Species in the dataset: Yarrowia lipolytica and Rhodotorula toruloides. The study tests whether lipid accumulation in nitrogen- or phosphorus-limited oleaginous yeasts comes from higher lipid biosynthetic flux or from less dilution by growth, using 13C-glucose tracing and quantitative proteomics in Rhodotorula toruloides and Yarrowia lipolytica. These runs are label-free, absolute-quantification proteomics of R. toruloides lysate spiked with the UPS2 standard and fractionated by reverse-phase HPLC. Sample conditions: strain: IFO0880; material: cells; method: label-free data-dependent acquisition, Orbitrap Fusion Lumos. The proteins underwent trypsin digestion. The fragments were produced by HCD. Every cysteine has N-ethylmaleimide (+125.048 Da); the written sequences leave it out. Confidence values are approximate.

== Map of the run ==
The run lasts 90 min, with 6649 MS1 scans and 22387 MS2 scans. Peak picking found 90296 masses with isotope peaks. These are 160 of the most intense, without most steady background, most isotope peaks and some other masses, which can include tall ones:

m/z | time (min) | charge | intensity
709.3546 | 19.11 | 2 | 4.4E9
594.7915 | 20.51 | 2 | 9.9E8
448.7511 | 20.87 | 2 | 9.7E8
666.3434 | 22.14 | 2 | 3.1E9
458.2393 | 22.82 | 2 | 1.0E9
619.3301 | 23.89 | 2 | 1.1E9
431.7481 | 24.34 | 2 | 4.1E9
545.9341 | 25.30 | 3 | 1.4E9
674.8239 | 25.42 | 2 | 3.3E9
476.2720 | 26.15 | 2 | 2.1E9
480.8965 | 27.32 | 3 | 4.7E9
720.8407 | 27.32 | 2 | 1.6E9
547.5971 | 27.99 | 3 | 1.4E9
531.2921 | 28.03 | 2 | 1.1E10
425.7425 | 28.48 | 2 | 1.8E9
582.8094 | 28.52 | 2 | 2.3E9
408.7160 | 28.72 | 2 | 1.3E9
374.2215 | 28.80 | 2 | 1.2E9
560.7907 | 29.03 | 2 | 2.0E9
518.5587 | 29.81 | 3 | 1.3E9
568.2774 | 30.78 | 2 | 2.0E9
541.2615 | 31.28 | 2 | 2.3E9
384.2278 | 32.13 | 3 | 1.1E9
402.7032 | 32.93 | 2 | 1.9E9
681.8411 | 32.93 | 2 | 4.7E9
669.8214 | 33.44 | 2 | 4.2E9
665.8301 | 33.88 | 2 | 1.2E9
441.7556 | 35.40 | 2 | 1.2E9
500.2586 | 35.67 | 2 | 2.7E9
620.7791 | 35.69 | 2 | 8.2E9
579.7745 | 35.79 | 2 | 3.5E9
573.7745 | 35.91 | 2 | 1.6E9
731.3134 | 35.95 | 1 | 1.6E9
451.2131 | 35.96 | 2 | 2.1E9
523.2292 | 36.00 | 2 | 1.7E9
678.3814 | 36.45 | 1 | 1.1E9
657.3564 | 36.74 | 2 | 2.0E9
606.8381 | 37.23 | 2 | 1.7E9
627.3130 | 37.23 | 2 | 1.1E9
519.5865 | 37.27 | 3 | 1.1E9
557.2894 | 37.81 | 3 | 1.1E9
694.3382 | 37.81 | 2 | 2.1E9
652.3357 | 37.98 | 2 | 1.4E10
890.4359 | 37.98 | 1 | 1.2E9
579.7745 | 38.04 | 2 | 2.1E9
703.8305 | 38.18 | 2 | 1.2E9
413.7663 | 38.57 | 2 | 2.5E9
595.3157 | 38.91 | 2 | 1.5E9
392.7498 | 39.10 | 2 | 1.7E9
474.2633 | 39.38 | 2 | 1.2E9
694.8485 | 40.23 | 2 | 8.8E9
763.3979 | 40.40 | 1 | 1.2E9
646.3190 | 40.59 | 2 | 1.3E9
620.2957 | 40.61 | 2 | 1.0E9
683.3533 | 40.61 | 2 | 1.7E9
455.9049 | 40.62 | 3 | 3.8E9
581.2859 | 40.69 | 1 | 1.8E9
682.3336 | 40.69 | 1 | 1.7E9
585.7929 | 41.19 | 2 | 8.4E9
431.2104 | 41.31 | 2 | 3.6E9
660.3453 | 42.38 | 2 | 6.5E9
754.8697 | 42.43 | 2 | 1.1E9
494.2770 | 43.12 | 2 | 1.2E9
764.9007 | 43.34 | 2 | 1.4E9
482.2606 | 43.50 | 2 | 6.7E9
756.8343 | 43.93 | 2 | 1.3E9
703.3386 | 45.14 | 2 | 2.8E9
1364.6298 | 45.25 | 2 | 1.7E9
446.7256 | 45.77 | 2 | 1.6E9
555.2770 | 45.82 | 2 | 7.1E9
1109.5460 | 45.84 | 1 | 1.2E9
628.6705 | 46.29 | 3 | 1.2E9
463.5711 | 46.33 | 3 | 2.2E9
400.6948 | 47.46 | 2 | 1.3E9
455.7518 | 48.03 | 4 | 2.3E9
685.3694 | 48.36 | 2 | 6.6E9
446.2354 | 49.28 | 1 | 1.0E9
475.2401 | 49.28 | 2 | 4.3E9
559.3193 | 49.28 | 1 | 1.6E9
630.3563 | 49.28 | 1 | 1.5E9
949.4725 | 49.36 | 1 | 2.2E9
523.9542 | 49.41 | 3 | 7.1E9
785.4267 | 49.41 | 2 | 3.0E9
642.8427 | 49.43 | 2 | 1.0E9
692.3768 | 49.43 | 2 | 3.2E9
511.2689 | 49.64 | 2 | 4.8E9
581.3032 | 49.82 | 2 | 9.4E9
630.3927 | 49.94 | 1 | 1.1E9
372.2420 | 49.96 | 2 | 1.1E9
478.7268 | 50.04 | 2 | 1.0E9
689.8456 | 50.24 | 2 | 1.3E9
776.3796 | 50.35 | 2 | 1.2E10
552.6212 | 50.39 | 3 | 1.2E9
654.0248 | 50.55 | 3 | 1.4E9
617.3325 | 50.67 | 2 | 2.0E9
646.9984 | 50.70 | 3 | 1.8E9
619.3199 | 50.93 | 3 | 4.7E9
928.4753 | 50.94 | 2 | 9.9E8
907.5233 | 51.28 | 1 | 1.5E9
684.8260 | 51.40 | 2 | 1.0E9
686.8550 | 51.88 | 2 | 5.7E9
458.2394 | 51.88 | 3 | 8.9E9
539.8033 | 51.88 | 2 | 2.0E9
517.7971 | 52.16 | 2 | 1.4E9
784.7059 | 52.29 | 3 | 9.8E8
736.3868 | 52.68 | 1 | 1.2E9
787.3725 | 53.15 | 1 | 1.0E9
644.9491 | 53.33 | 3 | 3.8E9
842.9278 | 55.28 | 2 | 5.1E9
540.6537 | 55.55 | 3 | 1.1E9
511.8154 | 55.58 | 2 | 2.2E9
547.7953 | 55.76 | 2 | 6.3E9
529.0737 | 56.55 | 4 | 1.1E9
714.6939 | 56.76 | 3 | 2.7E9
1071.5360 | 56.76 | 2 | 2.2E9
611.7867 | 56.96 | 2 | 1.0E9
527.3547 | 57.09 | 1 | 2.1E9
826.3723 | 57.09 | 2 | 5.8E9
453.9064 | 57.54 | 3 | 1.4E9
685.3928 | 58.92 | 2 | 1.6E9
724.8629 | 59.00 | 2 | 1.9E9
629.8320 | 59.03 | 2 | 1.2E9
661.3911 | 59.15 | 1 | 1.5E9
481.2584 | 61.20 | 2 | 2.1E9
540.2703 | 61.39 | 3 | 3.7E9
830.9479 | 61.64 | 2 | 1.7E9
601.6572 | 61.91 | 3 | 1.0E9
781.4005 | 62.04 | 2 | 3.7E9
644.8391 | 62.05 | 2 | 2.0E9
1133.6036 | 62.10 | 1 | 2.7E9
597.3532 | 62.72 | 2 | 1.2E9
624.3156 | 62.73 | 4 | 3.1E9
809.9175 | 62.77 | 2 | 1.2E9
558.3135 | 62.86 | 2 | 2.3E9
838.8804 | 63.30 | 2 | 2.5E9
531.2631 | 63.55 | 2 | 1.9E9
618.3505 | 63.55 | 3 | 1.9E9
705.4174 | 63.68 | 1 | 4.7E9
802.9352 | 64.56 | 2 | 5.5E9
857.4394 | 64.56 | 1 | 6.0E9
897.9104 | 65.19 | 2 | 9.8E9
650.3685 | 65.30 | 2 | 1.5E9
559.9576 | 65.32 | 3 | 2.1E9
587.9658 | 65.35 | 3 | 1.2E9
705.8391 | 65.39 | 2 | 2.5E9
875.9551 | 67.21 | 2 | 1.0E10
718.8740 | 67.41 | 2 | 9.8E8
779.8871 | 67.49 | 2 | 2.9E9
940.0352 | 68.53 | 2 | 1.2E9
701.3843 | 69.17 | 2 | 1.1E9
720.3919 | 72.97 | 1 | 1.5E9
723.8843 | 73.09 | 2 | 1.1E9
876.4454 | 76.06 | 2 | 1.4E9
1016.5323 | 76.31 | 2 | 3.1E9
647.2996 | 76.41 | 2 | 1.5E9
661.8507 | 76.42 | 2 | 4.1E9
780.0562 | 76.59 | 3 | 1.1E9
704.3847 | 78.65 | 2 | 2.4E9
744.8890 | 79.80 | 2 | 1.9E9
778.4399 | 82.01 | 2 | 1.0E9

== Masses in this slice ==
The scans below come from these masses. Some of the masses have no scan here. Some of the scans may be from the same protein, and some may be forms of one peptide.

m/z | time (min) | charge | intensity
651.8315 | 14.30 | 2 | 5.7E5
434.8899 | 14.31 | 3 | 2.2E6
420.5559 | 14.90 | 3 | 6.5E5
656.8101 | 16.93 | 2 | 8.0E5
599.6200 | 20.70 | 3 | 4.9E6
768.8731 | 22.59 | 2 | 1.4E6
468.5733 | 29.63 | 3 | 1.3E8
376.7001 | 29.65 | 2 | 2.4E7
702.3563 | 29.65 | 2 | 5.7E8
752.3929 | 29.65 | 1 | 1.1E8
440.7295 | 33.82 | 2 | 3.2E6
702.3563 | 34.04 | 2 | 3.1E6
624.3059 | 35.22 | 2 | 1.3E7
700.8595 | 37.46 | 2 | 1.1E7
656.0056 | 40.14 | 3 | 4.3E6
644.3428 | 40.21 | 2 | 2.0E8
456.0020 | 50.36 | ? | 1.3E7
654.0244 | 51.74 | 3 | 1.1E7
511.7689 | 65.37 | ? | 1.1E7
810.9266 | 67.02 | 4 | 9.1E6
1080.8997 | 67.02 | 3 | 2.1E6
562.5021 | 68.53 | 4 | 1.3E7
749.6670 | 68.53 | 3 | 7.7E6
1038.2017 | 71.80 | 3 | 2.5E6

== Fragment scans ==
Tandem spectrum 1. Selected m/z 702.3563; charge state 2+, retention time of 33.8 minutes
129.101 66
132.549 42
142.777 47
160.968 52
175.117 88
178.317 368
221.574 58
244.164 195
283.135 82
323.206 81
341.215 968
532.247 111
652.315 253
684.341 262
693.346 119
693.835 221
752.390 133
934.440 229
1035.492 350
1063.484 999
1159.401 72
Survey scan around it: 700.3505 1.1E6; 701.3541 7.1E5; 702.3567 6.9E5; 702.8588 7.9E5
Putative IDs:
1. RFNYAPANEPPK, fairly confident, 90%
From: BY PROTMAP: gi|342319138|gb|EGU11089.1| purine nucleoside permease [Rhodotorula glutinis ATCC 204091] (FGENESH: predicted gene_3.10, A0A0K3CA02)
Ions assigned: 1063.48 [b9], 341.22 [y3], 1035.49 [a9], 652.32 [b5], 934.44 [b8], 693.84 [prec-NH3^2], 244.16 [y2], 752.39 [y7], 693.35 [prec-H2O^2], 532.25 [b9^2], 323.21 [y3-H2O], 129.10 [y1-H2O]

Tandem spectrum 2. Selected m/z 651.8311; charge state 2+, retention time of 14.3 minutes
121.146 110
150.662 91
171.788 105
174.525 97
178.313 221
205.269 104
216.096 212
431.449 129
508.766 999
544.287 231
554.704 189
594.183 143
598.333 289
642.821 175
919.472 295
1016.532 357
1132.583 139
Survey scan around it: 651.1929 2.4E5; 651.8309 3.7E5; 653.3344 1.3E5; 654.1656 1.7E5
Putative IDs:
1. TNAPPSHPQPTR, fairly confident, 90%
From: BHLH domain-containing protein (FGENESH: predicted gene_5.282, A0A0K3CI37)
Ions assigned: 508.77 [y9^2], 1016.53 [y9], 919.47 [y8], 598.33 [y5], 544.29 [y10^2], 216.10 [b2], 642.82 [prec-H2O^2]

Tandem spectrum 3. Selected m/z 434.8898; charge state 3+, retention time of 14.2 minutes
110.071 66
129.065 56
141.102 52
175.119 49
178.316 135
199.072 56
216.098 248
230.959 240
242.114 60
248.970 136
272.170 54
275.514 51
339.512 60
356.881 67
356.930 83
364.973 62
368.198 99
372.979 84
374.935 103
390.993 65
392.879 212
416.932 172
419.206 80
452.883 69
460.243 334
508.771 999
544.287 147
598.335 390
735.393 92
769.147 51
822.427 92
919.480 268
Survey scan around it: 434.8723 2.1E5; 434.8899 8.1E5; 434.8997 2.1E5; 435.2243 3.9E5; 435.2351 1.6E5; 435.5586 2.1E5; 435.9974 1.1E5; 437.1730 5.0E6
Same neutral mass as scan 2, in a different charge state and at about the same time. Shared peaks include scan 2's b2, y5, y8, y9^2 and y10^2.
Putative IDs:
1. TNAPPSHPQPTR, confident, 99%
From: BHLH domain-containing protein (FGENESH: predicted gene_5.282, A0A0K3CI37)
Ions assigned: 508.77 [y9^2], 598.34 [y5], 460.24 [y8^2], 919.48 [y8], 216.10 [b2], 544.29 [y10^2], 368.20 [y6^2], 735.39 [y6], 822.43 [y7], 419.21 [internal PPSH], 110.07 [Imm-H], 199.07 [b2-NH3], 175.12 [y1]

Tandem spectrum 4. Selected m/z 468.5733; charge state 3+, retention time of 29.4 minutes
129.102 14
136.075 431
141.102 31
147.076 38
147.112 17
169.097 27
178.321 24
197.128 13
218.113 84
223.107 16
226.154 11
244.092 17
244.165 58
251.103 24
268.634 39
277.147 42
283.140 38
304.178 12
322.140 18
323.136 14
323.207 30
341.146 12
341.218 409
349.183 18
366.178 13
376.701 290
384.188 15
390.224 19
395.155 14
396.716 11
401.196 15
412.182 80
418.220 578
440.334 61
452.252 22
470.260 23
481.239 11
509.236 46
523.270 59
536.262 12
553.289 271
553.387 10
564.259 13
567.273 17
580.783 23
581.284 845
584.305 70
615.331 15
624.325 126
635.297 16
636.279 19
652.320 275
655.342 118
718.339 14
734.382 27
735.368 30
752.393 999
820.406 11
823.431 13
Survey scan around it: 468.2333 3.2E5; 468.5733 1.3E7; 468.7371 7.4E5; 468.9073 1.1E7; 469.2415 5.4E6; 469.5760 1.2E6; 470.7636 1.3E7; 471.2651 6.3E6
The same neutral mass as scan 1, at another charge, but 4 min earlier. The peaks in common include scan 1's b5, y2, y3 and y7.
Putative IDs:
1. RFNYAPANEPPK, confident, 99%
From: BY PROTMAP: gi|342319138|gb|EGU11089.1| purine nucleoside permease [Rhodotorula glutinis ATCC 204091] (FGENESH: predicted gene_3.10, A0A0K3CA02)
Ions assigned: 752.39 [y7], 581.28 [b4], 418.22 [b3], 136.08 [Imm-Y], 341.22 [y3], 376.70 [y7^2], 652.32 [b5], 553.29 [a4], 624.33 [a5], 655.34 [y6], 412.18 [internal PANE], 584.31 [y5], 244.17 [y2], 509.24 [internal PANEP], 283.14 [internal PAN], 141.10 [internal AP-CO], 735.37 [y7-NH3], 323.21 [y3-H2O], 169.10 [internal AP], 734.38 [y7-H2O], 470.26 [y4], 580.78 [b10^2], 452.25 [y4-H2O], 390.22 [a3], 244.09 [internal NE], 147.11 [y1], 567.27 [y5-NH3], 635.30 [b5-NH3], 401.20 [b3-NH3], 129.10 [y1-H2O], 323.14 [internal NEP-H2O], 823.43 [y8], 564.26 [b4-NH3], 304.18 [b2], 341.15 [internal NEP], 820.41 [b7], 226.15 [y2-H2O]

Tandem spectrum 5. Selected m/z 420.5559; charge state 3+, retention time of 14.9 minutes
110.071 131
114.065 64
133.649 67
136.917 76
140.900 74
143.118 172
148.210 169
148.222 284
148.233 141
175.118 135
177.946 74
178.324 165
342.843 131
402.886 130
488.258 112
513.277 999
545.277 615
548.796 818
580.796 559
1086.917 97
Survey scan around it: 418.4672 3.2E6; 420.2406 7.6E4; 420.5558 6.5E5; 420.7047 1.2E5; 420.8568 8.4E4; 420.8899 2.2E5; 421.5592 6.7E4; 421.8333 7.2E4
Putative IDs: no reliable match

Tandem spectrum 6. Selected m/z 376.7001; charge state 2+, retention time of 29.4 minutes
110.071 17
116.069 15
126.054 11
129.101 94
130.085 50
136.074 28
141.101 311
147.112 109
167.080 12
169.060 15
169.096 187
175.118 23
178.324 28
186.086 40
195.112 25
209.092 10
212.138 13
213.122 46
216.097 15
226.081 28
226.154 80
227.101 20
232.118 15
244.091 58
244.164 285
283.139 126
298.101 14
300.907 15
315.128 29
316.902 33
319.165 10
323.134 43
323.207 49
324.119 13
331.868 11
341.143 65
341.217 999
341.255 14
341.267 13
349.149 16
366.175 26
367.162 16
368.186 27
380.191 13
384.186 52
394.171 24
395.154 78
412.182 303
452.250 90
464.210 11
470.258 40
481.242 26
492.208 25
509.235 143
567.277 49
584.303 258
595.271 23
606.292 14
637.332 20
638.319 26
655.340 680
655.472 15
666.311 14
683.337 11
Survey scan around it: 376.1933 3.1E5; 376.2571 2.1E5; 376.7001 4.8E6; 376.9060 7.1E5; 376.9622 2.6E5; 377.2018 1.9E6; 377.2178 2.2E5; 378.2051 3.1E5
Relative to scan 1, the neutral mass is about 651.31 Da lighter. The peaks in common include scan 1's y2 and y3. Moved by the same mass: scan 1's b9 to 412.18 (b4 here).
Putative IDs:
1. PANEPPK, confident, 99%
From: BY PROTMAP: gi|342319138|gb|EGU11089.1| purine nucleoside permease [Rhodotorula glutinis ATCC 204091] (FGENESH: predicted gene_3.10, A0A0K3CA02)
Ions assigned: 341.22 [y3], 655.34 [y6], 141.10 [a2], 412.18 [b4], 244.16 [y2], 584.30 [y5], 169.10 [b2], 509.24 [b5], 283.14 [b3], 147.11 [y1], 129.10 [y1-H2O], 452.25 [y4-H2O], 226.15 [y2-H2O], 395.15 [b4-NH3], 341.14 [internal NEP], 244.09 [internal NE], 384.19 [a4], 130.09 [y1-NH3], 567.28 [y5-NH3], 323.21 [y3-H2O], 323.13 [internal NEP-H2O], 470.26 [y4], 186.09 [internal AN], 315.13 [internal ANE], 226.08 [internal NE-H2O], 368.19 [prec-NH3^2], 638.32 [y6-NH3], 481.24 [a5], 195.11 [internal PP], 492.21 [b5-NH3], 394.17 [b4-H2O], 227.10 [internal EP], 637.33 [y6-H2O], 216.10 [internal NE-CO], 606.29 [b6], 319.17 [y6-H2O^2], 209.09 [internal EP-H2O]

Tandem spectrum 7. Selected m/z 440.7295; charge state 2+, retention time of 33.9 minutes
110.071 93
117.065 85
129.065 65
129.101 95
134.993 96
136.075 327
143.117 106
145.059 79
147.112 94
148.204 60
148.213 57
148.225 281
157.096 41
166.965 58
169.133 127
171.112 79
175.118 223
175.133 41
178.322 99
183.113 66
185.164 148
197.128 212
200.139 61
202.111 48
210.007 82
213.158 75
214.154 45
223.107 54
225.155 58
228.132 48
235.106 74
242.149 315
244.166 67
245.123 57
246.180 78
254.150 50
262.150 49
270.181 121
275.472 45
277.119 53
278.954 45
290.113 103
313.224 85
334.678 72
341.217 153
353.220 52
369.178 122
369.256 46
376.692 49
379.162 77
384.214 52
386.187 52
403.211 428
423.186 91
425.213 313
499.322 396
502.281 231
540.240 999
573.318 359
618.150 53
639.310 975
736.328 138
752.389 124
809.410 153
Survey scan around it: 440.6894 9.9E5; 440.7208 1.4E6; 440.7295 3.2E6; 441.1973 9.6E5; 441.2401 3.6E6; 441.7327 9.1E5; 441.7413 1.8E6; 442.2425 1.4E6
Putative IDs:
1. AGLVDYSR, confident, 99%
From: BY PROTMAP: gi|342319138|gb|EGU11089.1| purine nucleoside permease [Rhodotorula glutinis ATCC 204091] (FGENESH: predicted gene_3.10, A0A0K3CA02)
Ions assigned: 540.24 [y4], 639.31 [y5], 136.08 [Imm-Y], 242.15 [b3], 425.21 [y3], 175.12 [y1], 809.41 [y7], 341.22 [b4], 185.16 [internal LV-CO], 752.39 [y6], 270.18 [internal GLV], 143.12 [internal GL-CO], 313.22 [a4], 171.11 [internal GL], 213.16 [internal LV], 129.07 [b2], 245.12 [y2-NH3], 262.15 [y2], 214.15 [a3]
Looks chimeric with: GSYAVPMR/2 at m/z 440.72, with 145.06 [b2], 379.16 [b4], 403.21 [y3], 502.28 [y4], 573.32 [y5]

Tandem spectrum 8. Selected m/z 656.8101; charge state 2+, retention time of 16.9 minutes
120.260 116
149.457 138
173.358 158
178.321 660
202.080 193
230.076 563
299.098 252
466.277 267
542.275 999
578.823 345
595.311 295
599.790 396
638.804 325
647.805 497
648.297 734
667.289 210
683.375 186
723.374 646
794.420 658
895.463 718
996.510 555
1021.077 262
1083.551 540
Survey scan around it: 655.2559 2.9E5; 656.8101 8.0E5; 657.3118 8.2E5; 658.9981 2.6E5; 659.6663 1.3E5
Putative IDs:
1. NDSTTAQEYRK, confident, 99%
From: BY PROTMAP: gi|342319138|gb|EGU11089.1| purine nucleoside permease [Rhodotorula glutinis ATCC 204091] (FGENESH: predicted gene_3.10, A0A0K3CA02)
Ions assigned: 542.28 [y9^2], 648.30 [prec-NH3^2], 895.46 [y7], 794.42 [y6], 723.37 [y5], 230.08 [b2], 996.51 [y8], 1083.55 [y9], 647.81 [prec-H2O^2], 599.79 [y10^2], 595.31 [y4], 466.28 [y3], 299.10 [b3-H2O], 202.08 [a2]

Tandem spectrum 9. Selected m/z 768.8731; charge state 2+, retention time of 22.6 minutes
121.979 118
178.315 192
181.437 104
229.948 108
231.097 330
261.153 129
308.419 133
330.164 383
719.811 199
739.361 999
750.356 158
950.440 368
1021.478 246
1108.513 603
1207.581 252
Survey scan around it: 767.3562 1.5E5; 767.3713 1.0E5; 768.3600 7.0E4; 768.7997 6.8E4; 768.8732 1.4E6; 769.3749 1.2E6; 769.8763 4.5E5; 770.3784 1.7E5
Putative IDs:
1. TEVVSASSSPSSSPSK, fairly confident, 90%
From: Uracil-DNA glycosylase-like protein (FGENESH: predicted gene_13.151, A0A0K3CPS9)
Ions assigned: 1108.51 [y12], 330.16 [b3], 950.44 [y10], 231.10 [b2], 1207.58 [y13], 1021.48 [y11]

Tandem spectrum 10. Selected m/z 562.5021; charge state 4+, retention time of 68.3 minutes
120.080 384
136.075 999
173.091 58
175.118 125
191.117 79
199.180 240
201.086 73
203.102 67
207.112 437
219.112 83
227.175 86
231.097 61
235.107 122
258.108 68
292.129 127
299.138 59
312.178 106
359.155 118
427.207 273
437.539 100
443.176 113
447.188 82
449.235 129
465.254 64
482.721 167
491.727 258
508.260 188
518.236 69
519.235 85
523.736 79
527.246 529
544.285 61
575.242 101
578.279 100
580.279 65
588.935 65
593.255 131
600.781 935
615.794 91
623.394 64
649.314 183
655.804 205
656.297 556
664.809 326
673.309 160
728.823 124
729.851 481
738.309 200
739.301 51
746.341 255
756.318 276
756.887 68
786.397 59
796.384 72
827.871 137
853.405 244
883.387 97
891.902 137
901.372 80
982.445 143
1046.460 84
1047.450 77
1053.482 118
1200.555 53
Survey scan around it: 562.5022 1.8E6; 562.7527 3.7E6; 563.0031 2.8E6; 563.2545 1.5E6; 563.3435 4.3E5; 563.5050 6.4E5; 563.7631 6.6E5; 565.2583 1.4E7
Putative IDs:
1. SFTEQYYQFAEGFAEHHR, confident, 99%
From: Exocyst complex component SEC15 (RHTO0S_14e02080g, A0A061BJX5)
Ions assigned: 136.08 [Imm-Y], 600.78 [y10^2], 656.30 [y11-NH3^2], 527.25 [y9^2], 207.11 [a2], 120.08 [Imm-F], 664.81 [y11^2], 756.32 [b6], 427.21 [y7^2], 491.73 [y8^2], 746.34 [y12^2], 853.41 [y7], 655.80 [y11-H2O^2], 738.31 [b6-H2O], 649.31 [y5], 482.72 [y8-H2O^2], 982.45 [y8], 827.87 [y13^2], 891.90 [y14^2], 593.26 [b5], 449.24 [y3], 292.13 [internal QY], 175.12 [y1], 235.11 [b2], 1053.48 [y9], 359.16 [internal TEQ], 312.18 [y2], 575.24 [b5-H2O], 578.28 [y4], 883.39 [y14-NH3^2], 219.11 [internal FA], 447.19 [b4-H2O], 901.37 [b7-H2O], 191.12 [internal FA-CO], 1047.45 [b8], 201.09 [internal AE], 796.38 [y6], 518.24 [y9-H2O^2], 258.11 [internal EQ], 203.10 [internal TE-CO], 231.10 [internal TE], 173.09 [internal AE-CO], 1200.56 [y10]

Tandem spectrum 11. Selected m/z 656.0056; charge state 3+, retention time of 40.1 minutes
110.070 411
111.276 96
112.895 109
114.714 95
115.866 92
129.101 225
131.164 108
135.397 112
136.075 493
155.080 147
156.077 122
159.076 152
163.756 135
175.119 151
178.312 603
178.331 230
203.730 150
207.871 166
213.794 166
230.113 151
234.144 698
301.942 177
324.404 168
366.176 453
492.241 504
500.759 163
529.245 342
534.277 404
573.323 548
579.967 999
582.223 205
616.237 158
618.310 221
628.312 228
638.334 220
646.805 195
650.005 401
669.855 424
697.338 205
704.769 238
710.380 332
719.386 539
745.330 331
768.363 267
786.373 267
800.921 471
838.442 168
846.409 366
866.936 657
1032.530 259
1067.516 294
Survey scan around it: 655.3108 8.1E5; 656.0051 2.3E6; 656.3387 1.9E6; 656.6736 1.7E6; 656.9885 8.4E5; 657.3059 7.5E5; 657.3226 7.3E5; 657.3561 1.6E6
Putative IDs:
1. IDHYVSAITQQHPIESK, confident, 99%
From: BY PROTMAP: gi|472584402|gb|EMS21996.1| DNA/RNA helicase, DEAD/DEAH box type [Rhodosporidium toruloides NP11] gi|647395260|emb|CDR36546.1| RHTO0S02e03576g1_1 [Rhodosporidium toruloides] (FGENESH: predicted gene_8.401, A0A0K3CJH8)
Ions assigned: 579.97 [y15^3], 234.14 [y2], 866.94 [b15^2], 573.32 [y5], 719.39 [y13^2], 136.08 [Imm-Y], 800.92 [y14^2], 366.18 [b3], 669.86 [y12^2], 110.07 [Imm-H], 534.28 [y9^2], 650.01 [prec-H2O^3], 529.25 [b4], 710.38 [y6], 768.36 [b7-H2O], 786.37 [b7], 628.31 [b5], 129.10 [y1-H2O], 618.31 [y16^3], 697.34 [b12^2], 838.44 [y7], 500.76 [b9^2], 159.08 [internal SA], 230.11 [internal TQ]

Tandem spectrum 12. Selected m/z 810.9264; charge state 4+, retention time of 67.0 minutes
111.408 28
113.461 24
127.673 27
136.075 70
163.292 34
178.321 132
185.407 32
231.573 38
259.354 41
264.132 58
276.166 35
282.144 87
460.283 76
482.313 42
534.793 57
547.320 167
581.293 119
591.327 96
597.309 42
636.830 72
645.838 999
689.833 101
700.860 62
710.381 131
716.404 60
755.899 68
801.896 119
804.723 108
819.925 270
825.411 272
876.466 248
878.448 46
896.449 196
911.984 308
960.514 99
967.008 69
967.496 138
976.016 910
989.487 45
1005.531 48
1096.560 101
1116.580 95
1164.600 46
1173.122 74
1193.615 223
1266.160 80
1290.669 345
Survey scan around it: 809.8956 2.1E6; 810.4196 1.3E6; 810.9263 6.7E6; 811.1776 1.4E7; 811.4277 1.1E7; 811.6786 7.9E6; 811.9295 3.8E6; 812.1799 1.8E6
Putative IDs:
1. KKPQTEQLDLSNQQLAQPPSLADYSALTR, confident, 99%
From: L domain-like protein (AAT19DRAFT_8593, A0A2T0AHP6)
Ions assigned: 645.84 [y12^2], 976.02 [b17^2], 1290.67 [y12], 911.98 [b16^2], 825.41 [y7], 819.93 [b14^2], 876.47 [b15^2], 1193.62 [y11], 896.45 [y8], 547.32 [y5], 967.50 [b17-NH3^2], 710.38 [y6], 581.29 [internal PPSLAD], 1096.56 [y10], 591.33 [b10^2], 1116.58 [b20^2], 282.14 [internal PPS], 1266.16 [b23^2], 460.28 [y4], 1173.12 [b21^2], 636.83 [y12-H2O^2], 136.08 [Imm-Y], 967.01 [b17-H2O^2], 755.90 [b13^2], 700.86 [y13-H2O^2], 264.13 [internal PPS-H2O], 534.79 [b9^2], 878.45 [y8-H2O], 1164.60 [b21-NH3^2], 597.31 [y11^2], 482.31 [b4], 276.17 [y2]

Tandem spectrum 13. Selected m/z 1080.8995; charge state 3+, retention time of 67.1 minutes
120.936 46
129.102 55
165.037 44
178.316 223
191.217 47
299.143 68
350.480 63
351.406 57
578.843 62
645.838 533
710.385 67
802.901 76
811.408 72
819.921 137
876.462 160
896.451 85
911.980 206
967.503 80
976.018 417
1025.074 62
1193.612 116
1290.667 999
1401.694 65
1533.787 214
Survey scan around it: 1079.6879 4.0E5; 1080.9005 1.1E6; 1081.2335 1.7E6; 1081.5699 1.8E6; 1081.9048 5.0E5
Same neutral mass as scan 12, at another charge and at about the same time. Recurring here: that scan's b15^2, b16^2, b17^2, y6, y8, y11, y12 and y12^2.
Putative IDs:
1. KKPQTEQLDLSNQQLAQPPSLADYSALTR, fairly confident, 90%
From: L domain-like protein (AAT19DRAFT_8593, A0A2T0AHP6)
Ions assigned: 1290.67 [y12], 645.84 [y12^2], 976.02 [b17^2], 1533.79 [b28^2], 911.98 [b16^2], 876.46 [b15^2], 819.92 [b14^2], 1193.61 [y11], 896.45 [y8], 967.50 [b17-NH3^2], 811.41 [b14-NH3^2], 710.39 [y6], 1401.69 [y13-NH3], 129.10 [b2^2]

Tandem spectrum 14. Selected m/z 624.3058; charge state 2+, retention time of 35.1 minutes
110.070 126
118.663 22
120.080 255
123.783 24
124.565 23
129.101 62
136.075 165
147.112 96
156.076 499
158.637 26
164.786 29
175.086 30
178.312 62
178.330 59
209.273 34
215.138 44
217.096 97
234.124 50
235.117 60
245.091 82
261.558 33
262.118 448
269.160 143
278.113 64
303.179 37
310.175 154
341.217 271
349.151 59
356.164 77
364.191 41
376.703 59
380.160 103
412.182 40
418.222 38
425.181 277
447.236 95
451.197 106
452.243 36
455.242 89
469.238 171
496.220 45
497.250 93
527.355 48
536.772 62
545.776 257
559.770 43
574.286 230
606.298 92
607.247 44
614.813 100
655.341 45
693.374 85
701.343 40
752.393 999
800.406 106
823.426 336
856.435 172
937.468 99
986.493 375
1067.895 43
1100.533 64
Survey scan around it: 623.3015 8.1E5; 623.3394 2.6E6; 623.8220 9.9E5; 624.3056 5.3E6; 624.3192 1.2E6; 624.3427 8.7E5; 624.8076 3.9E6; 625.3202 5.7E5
Relative to scan 1, the neutral mass is about 156.10 Da lighter. Shared peaks include that scan's y3 and y7. Shifted by that mass: scan 1's b5 to 496.22 (b4 here).
Putative IDs:
1. FNYAPANEPPK, confident, 99%
From: BY PROTMAP: gi|342319138|gb|EGU11089.1| purine nucleoside permease [Rhodotorula glutinis ATCC 204091] (FGENESH: predicted gene_3.10, A0A0K3CA02)
Ions assigned: 752.39 [y7], 262.12 [b2], 986.49 [y9], 823.43 [y8], 425.18 [b3], 341.22 [y3], 120.08 [Imm-F], 136.08 [Imm-Y], 147.11 [y1], 245.09 [b2-NH3], 278.11 [internal NY], 1100.53 [y10], 129.10 [y1-H2O], 349.15 [internal NYA], 376.70 [y7^2], 234.12 [a2], 655.34 [y6], 496.22 [b4], 412.18 [internal PANE]

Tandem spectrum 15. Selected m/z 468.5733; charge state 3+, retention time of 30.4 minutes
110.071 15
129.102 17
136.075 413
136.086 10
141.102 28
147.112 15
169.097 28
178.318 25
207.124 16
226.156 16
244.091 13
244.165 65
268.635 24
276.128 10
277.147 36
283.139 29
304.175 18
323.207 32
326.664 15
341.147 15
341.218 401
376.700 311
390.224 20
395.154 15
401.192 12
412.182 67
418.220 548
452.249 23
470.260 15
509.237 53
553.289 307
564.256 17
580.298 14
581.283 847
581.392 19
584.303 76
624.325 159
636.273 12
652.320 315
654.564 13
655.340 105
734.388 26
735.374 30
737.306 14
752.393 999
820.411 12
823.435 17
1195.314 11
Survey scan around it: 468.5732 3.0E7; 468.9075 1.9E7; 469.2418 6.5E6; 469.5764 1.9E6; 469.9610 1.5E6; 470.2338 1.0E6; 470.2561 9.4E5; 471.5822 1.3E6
The same precursor as scan 4. Recurring here: that scan's y2, y3, y4, y5, y6, y7, y7^2 and y8.
Putative IDs:
1. RFNYAPANEPPK, confident, 99%
From: BY PROTMAP: gi|342319138|gb|EGU11089.1| purine nucleoside permease [Rhodotorula glutinis ATCC 204091] (FGENESH: predicted gene_3.10, A0A0K3CA02)
Ions assigned: 752.39 [y7], 581.28 [b4], 418.22 [b3], 136.08 [Imm-Y], 341.22 [y3], 652.32 [b5], 376.70 [y7^2], 553.29 [a4], 624.33 [a5], 655.34 [y6], 584.30 [y5], 412.18 [internal PANE], 244.17 [y2], 509.24 [internal PANEP], 323.21 [y3-H2O], 283.14 [internal PAN], 169.10 [internal AP], 141.10 [internal AP-CO], 734.39 [y7-H2O], 452.25 [y4-H2O], 390.22 [a3], 304.18 [b2], 564.26 [b4-NH3], 823.44 [y8], 129.10 [y1-H2O], 226.16 [y2-H2O], 147.11 [y1], 326.66 [b5^2], 341.15 [internal NEP], 470.26 [y4], 244.09 [internal NE], 401.19 [b3-NH3], 820.41 [b7]

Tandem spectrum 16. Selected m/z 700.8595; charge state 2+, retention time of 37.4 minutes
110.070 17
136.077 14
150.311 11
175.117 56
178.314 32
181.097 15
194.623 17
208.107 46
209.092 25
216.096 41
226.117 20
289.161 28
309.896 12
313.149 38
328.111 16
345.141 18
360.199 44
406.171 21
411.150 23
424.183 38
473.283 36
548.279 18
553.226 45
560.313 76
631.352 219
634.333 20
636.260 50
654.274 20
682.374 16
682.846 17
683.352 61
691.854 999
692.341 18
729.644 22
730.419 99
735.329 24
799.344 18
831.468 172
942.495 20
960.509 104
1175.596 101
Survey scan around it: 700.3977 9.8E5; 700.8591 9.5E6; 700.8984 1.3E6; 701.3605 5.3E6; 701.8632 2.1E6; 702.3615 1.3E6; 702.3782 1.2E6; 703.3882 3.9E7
Putative IDs:
1. QPSQETVASLANR, confident, 99%
From: FGENESH: predicted gene_3.505 protein (FGENESH: predicted gene_3.505, A0A0K3CBC2)
Ions assigned: 691.85 [prec-H2O^2], 631.35 [y6], 831.47 [y8], 960.51 [y9], 1175.60 [y11], 730.42 [y7], 560.31 [y5], 175.12 [y1], 208.11 [b2-H2O], 553.23 [b5-NH3], 360.20 [y3], 216.10 [internal SQ], 424.18 [b4-NH3], 313.15 [b3], 473.28 [y4], 289.16 [y2], 209.09 [b2-NH3], 942.50 [y9-H2O], 226.12 [b2], 654.27 [b6-NH3], 692.34 [prec-NH3^2], 345.14 [internal SQE]

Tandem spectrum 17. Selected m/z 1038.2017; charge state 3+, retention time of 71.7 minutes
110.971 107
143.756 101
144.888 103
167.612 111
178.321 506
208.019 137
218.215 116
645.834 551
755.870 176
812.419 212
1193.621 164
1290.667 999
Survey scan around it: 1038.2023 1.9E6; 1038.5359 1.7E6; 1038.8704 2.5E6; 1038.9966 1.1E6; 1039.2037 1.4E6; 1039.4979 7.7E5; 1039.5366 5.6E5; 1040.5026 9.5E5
Compared with scan 12, this peptide measures about 128.09 Da lighter. Shared peaks include that scan's y11, y12 and y12^2. Shifted by that mass, divided by the ion's charge: scan 12's b14^2 to 755.87 (b13^2 here), b15^2 to 812.42 (b14^2 here).
Putative IDs:
1. KPQTEQLDLSNQQLAQPPSLADYSALTR, tentative, 60%
From: L domain-like protein (AAT19DRAFT_8593, A0A2T0AHP6), if the peptide is right
Ions assigned: 1290.67 [y12], 645.83 [y12^2], 812.42 [b14^2], 755.87 [b13^2], 1193.62 [y11]

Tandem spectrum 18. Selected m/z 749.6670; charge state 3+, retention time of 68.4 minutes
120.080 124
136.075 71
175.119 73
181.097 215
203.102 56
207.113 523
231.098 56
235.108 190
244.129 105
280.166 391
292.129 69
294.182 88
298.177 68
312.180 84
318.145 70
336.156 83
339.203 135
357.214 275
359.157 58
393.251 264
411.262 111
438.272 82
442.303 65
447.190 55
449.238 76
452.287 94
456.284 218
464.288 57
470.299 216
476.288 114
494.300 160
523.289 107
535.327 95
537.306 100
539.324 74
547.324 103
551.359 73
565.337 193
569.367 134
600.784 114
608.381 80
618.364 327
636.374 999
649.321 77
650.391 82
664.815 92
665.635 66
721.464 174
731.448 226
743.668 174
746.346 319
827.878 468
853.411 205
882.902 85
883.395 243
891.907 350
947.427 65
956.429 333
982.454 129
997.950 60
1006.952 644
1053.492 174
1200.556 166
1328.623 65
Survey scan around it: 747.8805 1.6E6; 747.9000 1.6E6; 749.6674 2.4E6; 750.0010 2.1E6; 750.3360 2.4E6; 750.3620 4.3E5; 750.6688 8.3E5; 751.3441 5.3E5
Same neutral mass as scan 10, at another charge and at about the same time. Shared peaks include scan 10's y8, y9, y10, y10^2, y11^2, y12^2, y13^2 and y14^2.
Putative IDs:
1. SFTEQYYQFAEGFAEHHR, confident, 99%
From: Exocyst complex component SEC15 (RHTO0S_14e02080g, A0A061BJX5)
Ions assigned: 1006.95 [y16^2], 207.11 [a2], 827.88 [y13^2], 891.91 [y14^2], 956.43 [y15^2], 746.35 [y12^2], 883.40 [y14-NH3^2], 853.41 [y7], 235.11 [b2], 1053.49 [y9], 743.67 [prec-H2O^3], 1200.56 [y10], 982.45 [y8], 120.08 [Imm-F], 600.78 [y10^2], 664.82 [y11^2], 882.90 [y14-H2O^2], 312.18 [y2], 336.16 [b3], 649.32 [y5], 449.24 [y3], 175.12 [y1], 136.08 [Imm-Y], 318.15 [b3-H2O], 292.13 [internal QY], 947.43 [y15-H2O^2], 1328.62 [y11], 997.95 [y16-H2O^2], 359.16 [internal TEQ], 231.10 [internal TE], 203.10 [internal TE-CO], 447.19 [b4-H2O]

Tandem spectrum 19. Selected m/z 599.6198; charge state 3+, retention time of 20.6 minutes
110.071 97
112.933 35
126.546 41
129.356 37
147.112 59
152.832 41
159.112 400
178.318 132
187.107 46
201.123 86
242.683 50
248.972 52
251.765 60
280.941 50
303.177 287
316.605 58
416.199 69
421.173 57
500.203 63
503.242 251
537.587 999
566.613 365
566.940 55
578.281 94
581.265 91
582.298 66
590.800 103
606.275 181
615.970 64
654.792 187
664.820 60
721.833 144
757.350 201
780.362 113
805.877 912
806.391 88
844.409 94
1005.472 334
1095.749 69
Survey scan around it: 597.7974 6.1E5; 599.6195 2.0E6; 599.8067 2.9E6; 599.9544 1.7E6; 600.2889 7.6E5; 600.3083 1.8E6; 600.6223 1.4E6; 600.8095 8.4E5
Putative IDs:
1. SVPAYHHPQQAYDQR, confident, 99%
From: BHLH domain-containing protein (FGENESH: predicted gene_5.282, A0A0K3CI37)
Ions assigned: 537.59 [y13^3], 805.88 [y13^2], 159.11 [a2], 1005.47 [y8], 303.18 [y2], 503.24 [y8^2], 757.35 [y12^2], 606.28 [internal PAYHH], 721.83 [y11^2], 780.36 [y6], 110.07 [Imm-H], 581.27 [y4], 187.11 [b2]

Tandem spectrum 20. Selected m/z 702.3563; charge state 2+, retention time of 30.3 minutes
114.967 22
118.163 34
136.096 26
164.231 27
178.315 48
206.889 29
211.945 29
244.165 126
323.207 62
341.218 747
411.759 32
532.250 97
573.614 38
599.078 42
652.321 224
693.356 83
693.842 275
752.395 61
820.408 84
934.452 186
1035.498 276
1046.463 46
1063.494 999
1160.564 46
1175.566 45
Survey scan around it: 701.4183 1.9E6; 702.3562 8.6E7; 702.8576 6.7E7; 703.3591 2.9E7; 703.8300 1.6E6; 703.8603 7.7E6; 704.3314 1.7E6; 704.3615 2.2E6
Same precursor as scan 1, but 4 min earlier. Shared peaks include that scan's b5, b8, b9, b9^2, y2, y3 and y7.
Putative IDs:
1. RFNYAPANEPPK, fairly confident, 90%
From: BY PROTMAP: gi|342319138|gb|EGU11089.1| purine nucleoside permease [Rhodotorula glutinis ATCC 204091] (FGENESH: predicted gene_3.10, A0A0K3CA02)
Ions assigned: 1063.49 [b9], 341.22 [y3], 1035.50 [a9], 693.84 [prec-NH3^2], 652.32 [b5], 934.45 [b8], 244.17 [y2], 532.25 [b9^2], 820.41 [b7], 693.36 [prec-H2O^2], 323.21 [y3-H2O], 752.40 [y7], 1046.46 [b9-NH3]

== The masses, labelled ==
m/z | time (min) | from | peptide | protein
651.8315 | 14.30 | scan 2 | TNAPPSHPQPTR | BHLH domain-containing protein (A0A0K3CI37)
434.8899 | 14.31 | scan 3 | TNAPPSHPQPTR | BHLH domain-containing protein (A0A0K3CI37)
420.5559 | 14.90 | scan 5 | unknown | -
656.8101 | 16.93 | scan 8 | NDSTTAQEYRK | BY PROTMAP: gi|342319138|gb|EGU11089.1| purine nucleoside permease [Rhodotorula glutinis ATCC 204091] (A0A0K3CA02)
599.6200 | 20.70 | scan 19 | SVPAYHHPQQAYDQR | BHLH domain-containing protein (A0A0K3CI37)
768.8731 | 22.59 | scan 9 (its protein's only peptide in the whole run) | TEVVSASSSPSSSPSK | Uracil-DNA glycosylase-like protein (A0A0K3CPS9) (rests on one peptide)
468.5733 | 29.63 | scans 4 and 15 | RFNYAPANEPPK | BY PROTMAP: gi|342319138|gb|EGU11089.1| purine nucleoside permease [Rhodotorula glutinis ATCC 204091] (A0A0K3CA02)
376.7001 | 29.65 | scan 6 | PANEPPK | BY PROTMAP: gi|342319138|gb|EGU11089.1| purine nucleoside permease [Rhodotorula glutinis ATCC 204091] (A0A0K3CA02)
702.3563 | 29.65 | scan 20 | RFNYAPANEPPK | BY PROTMAP: gi|342319138|gb|EGU11089.1| purine nucleoside permease [Rhodotorula glutinis ATCC 204091] (A0A0K3CA02)
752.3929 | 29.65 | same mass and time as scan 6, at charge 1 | PANEPPK | BY PROTMAP: gi|342319138|gb|EGU11089.1| purine nucleoside permease [Rhodotorula glutinis ATCC 204091] (A0A0K3CA02)
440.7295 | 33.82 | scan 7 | AGLVDYSR | BY PROTMAP: gi|342319138|gb|EGU11089.1| purine nucleoside permease [Rhodotorula glutinis ATCC 204091] (A0A0K3CA02)
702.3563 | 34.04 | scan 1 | RFNYAPANEPPK | BY PROTMAP: gi|342319138|gb|EGU11089.1| purine nucleoside permease [Rhodotorula glutinis ATCC 204091] (A0A0K3CA02)
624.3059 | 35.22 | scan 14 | FNYAPANEPPK | BY PROTMAP: gi|342319138|gb|EGU11089.1| purine nucleoside permease [Rhodotorula glutinis ATCC 204091] (A0A0K3CA02)
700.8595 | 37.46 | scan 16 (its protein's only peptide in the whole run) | QPSQETVASLANR | FGENESH: predicted gene_3.505 protein (A0A0K3CBC2) (rests on one peptide)
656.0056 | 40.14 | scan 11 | IDHYVSAITQQHPIESK | BY PROTMAP: gi|472584402|gb|EMS21996.1| DNA/RNA helicase, DEAD/DEAH box type [Rhodosporidium toruloides NP11] gi|647395260|emb|CDR36546.1| RHTO0S02e03576g1_1 [Rhodosporidium toruloides] (A0A0K3CJH8)
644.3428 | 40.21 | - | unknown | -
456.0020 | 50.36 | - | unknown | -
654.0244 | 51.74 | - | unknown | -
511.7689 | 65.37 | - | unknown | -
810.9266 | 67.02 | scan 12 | KKPQTEQLDLSNQQLAQPPSLADYSALTR | L domain-like protein (A0A2T0AHP6)
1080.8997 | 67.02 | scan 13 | KKPQTEQLDLSNQQLAQPPSLADYSALTR | L domain-like protein (A0A2T0AHP6)
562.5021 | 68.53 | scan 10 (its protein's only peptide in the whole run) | SFTEQYYQFAEGFAEHHR | Exocyst complex component SEC15 (A0A061BJX5) (rests on one peptide)
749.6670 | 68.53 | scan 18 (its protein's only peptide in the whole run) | SFTEQYYQFAEGFAEHHR | Exocyst complex component SEC15 (A0A061BJX5) (rests on one peptide)
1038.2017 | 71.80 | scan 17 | KPQTEQLDLSNQQLAQPPSLADYSALTR (uncertain) | L domain-like protein (A0A2T0AHP6), if the peptide is right

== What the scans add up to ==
- Scans 1, 4, 6, 7, 8, 14, 15 and 20: 5 peptides of BY PROTMAP: gi|342319138|gb|EGU11089.1| purine nucleoside permease [Rhodotorula glutinis ATCC 204091] (FGENESH: predicted gene_3.10, A0A0K3CA02). These scans cover residues 221-243 and 299-306 of its 407 residues.
- Scans 2, 3 and 19: 2 peptides of BHLH domain-containing protein (FGENESH: predicted gene_5.282, A0A0K3CI37). These scans cover residues 311-325 and 468-479 of its 740 residues.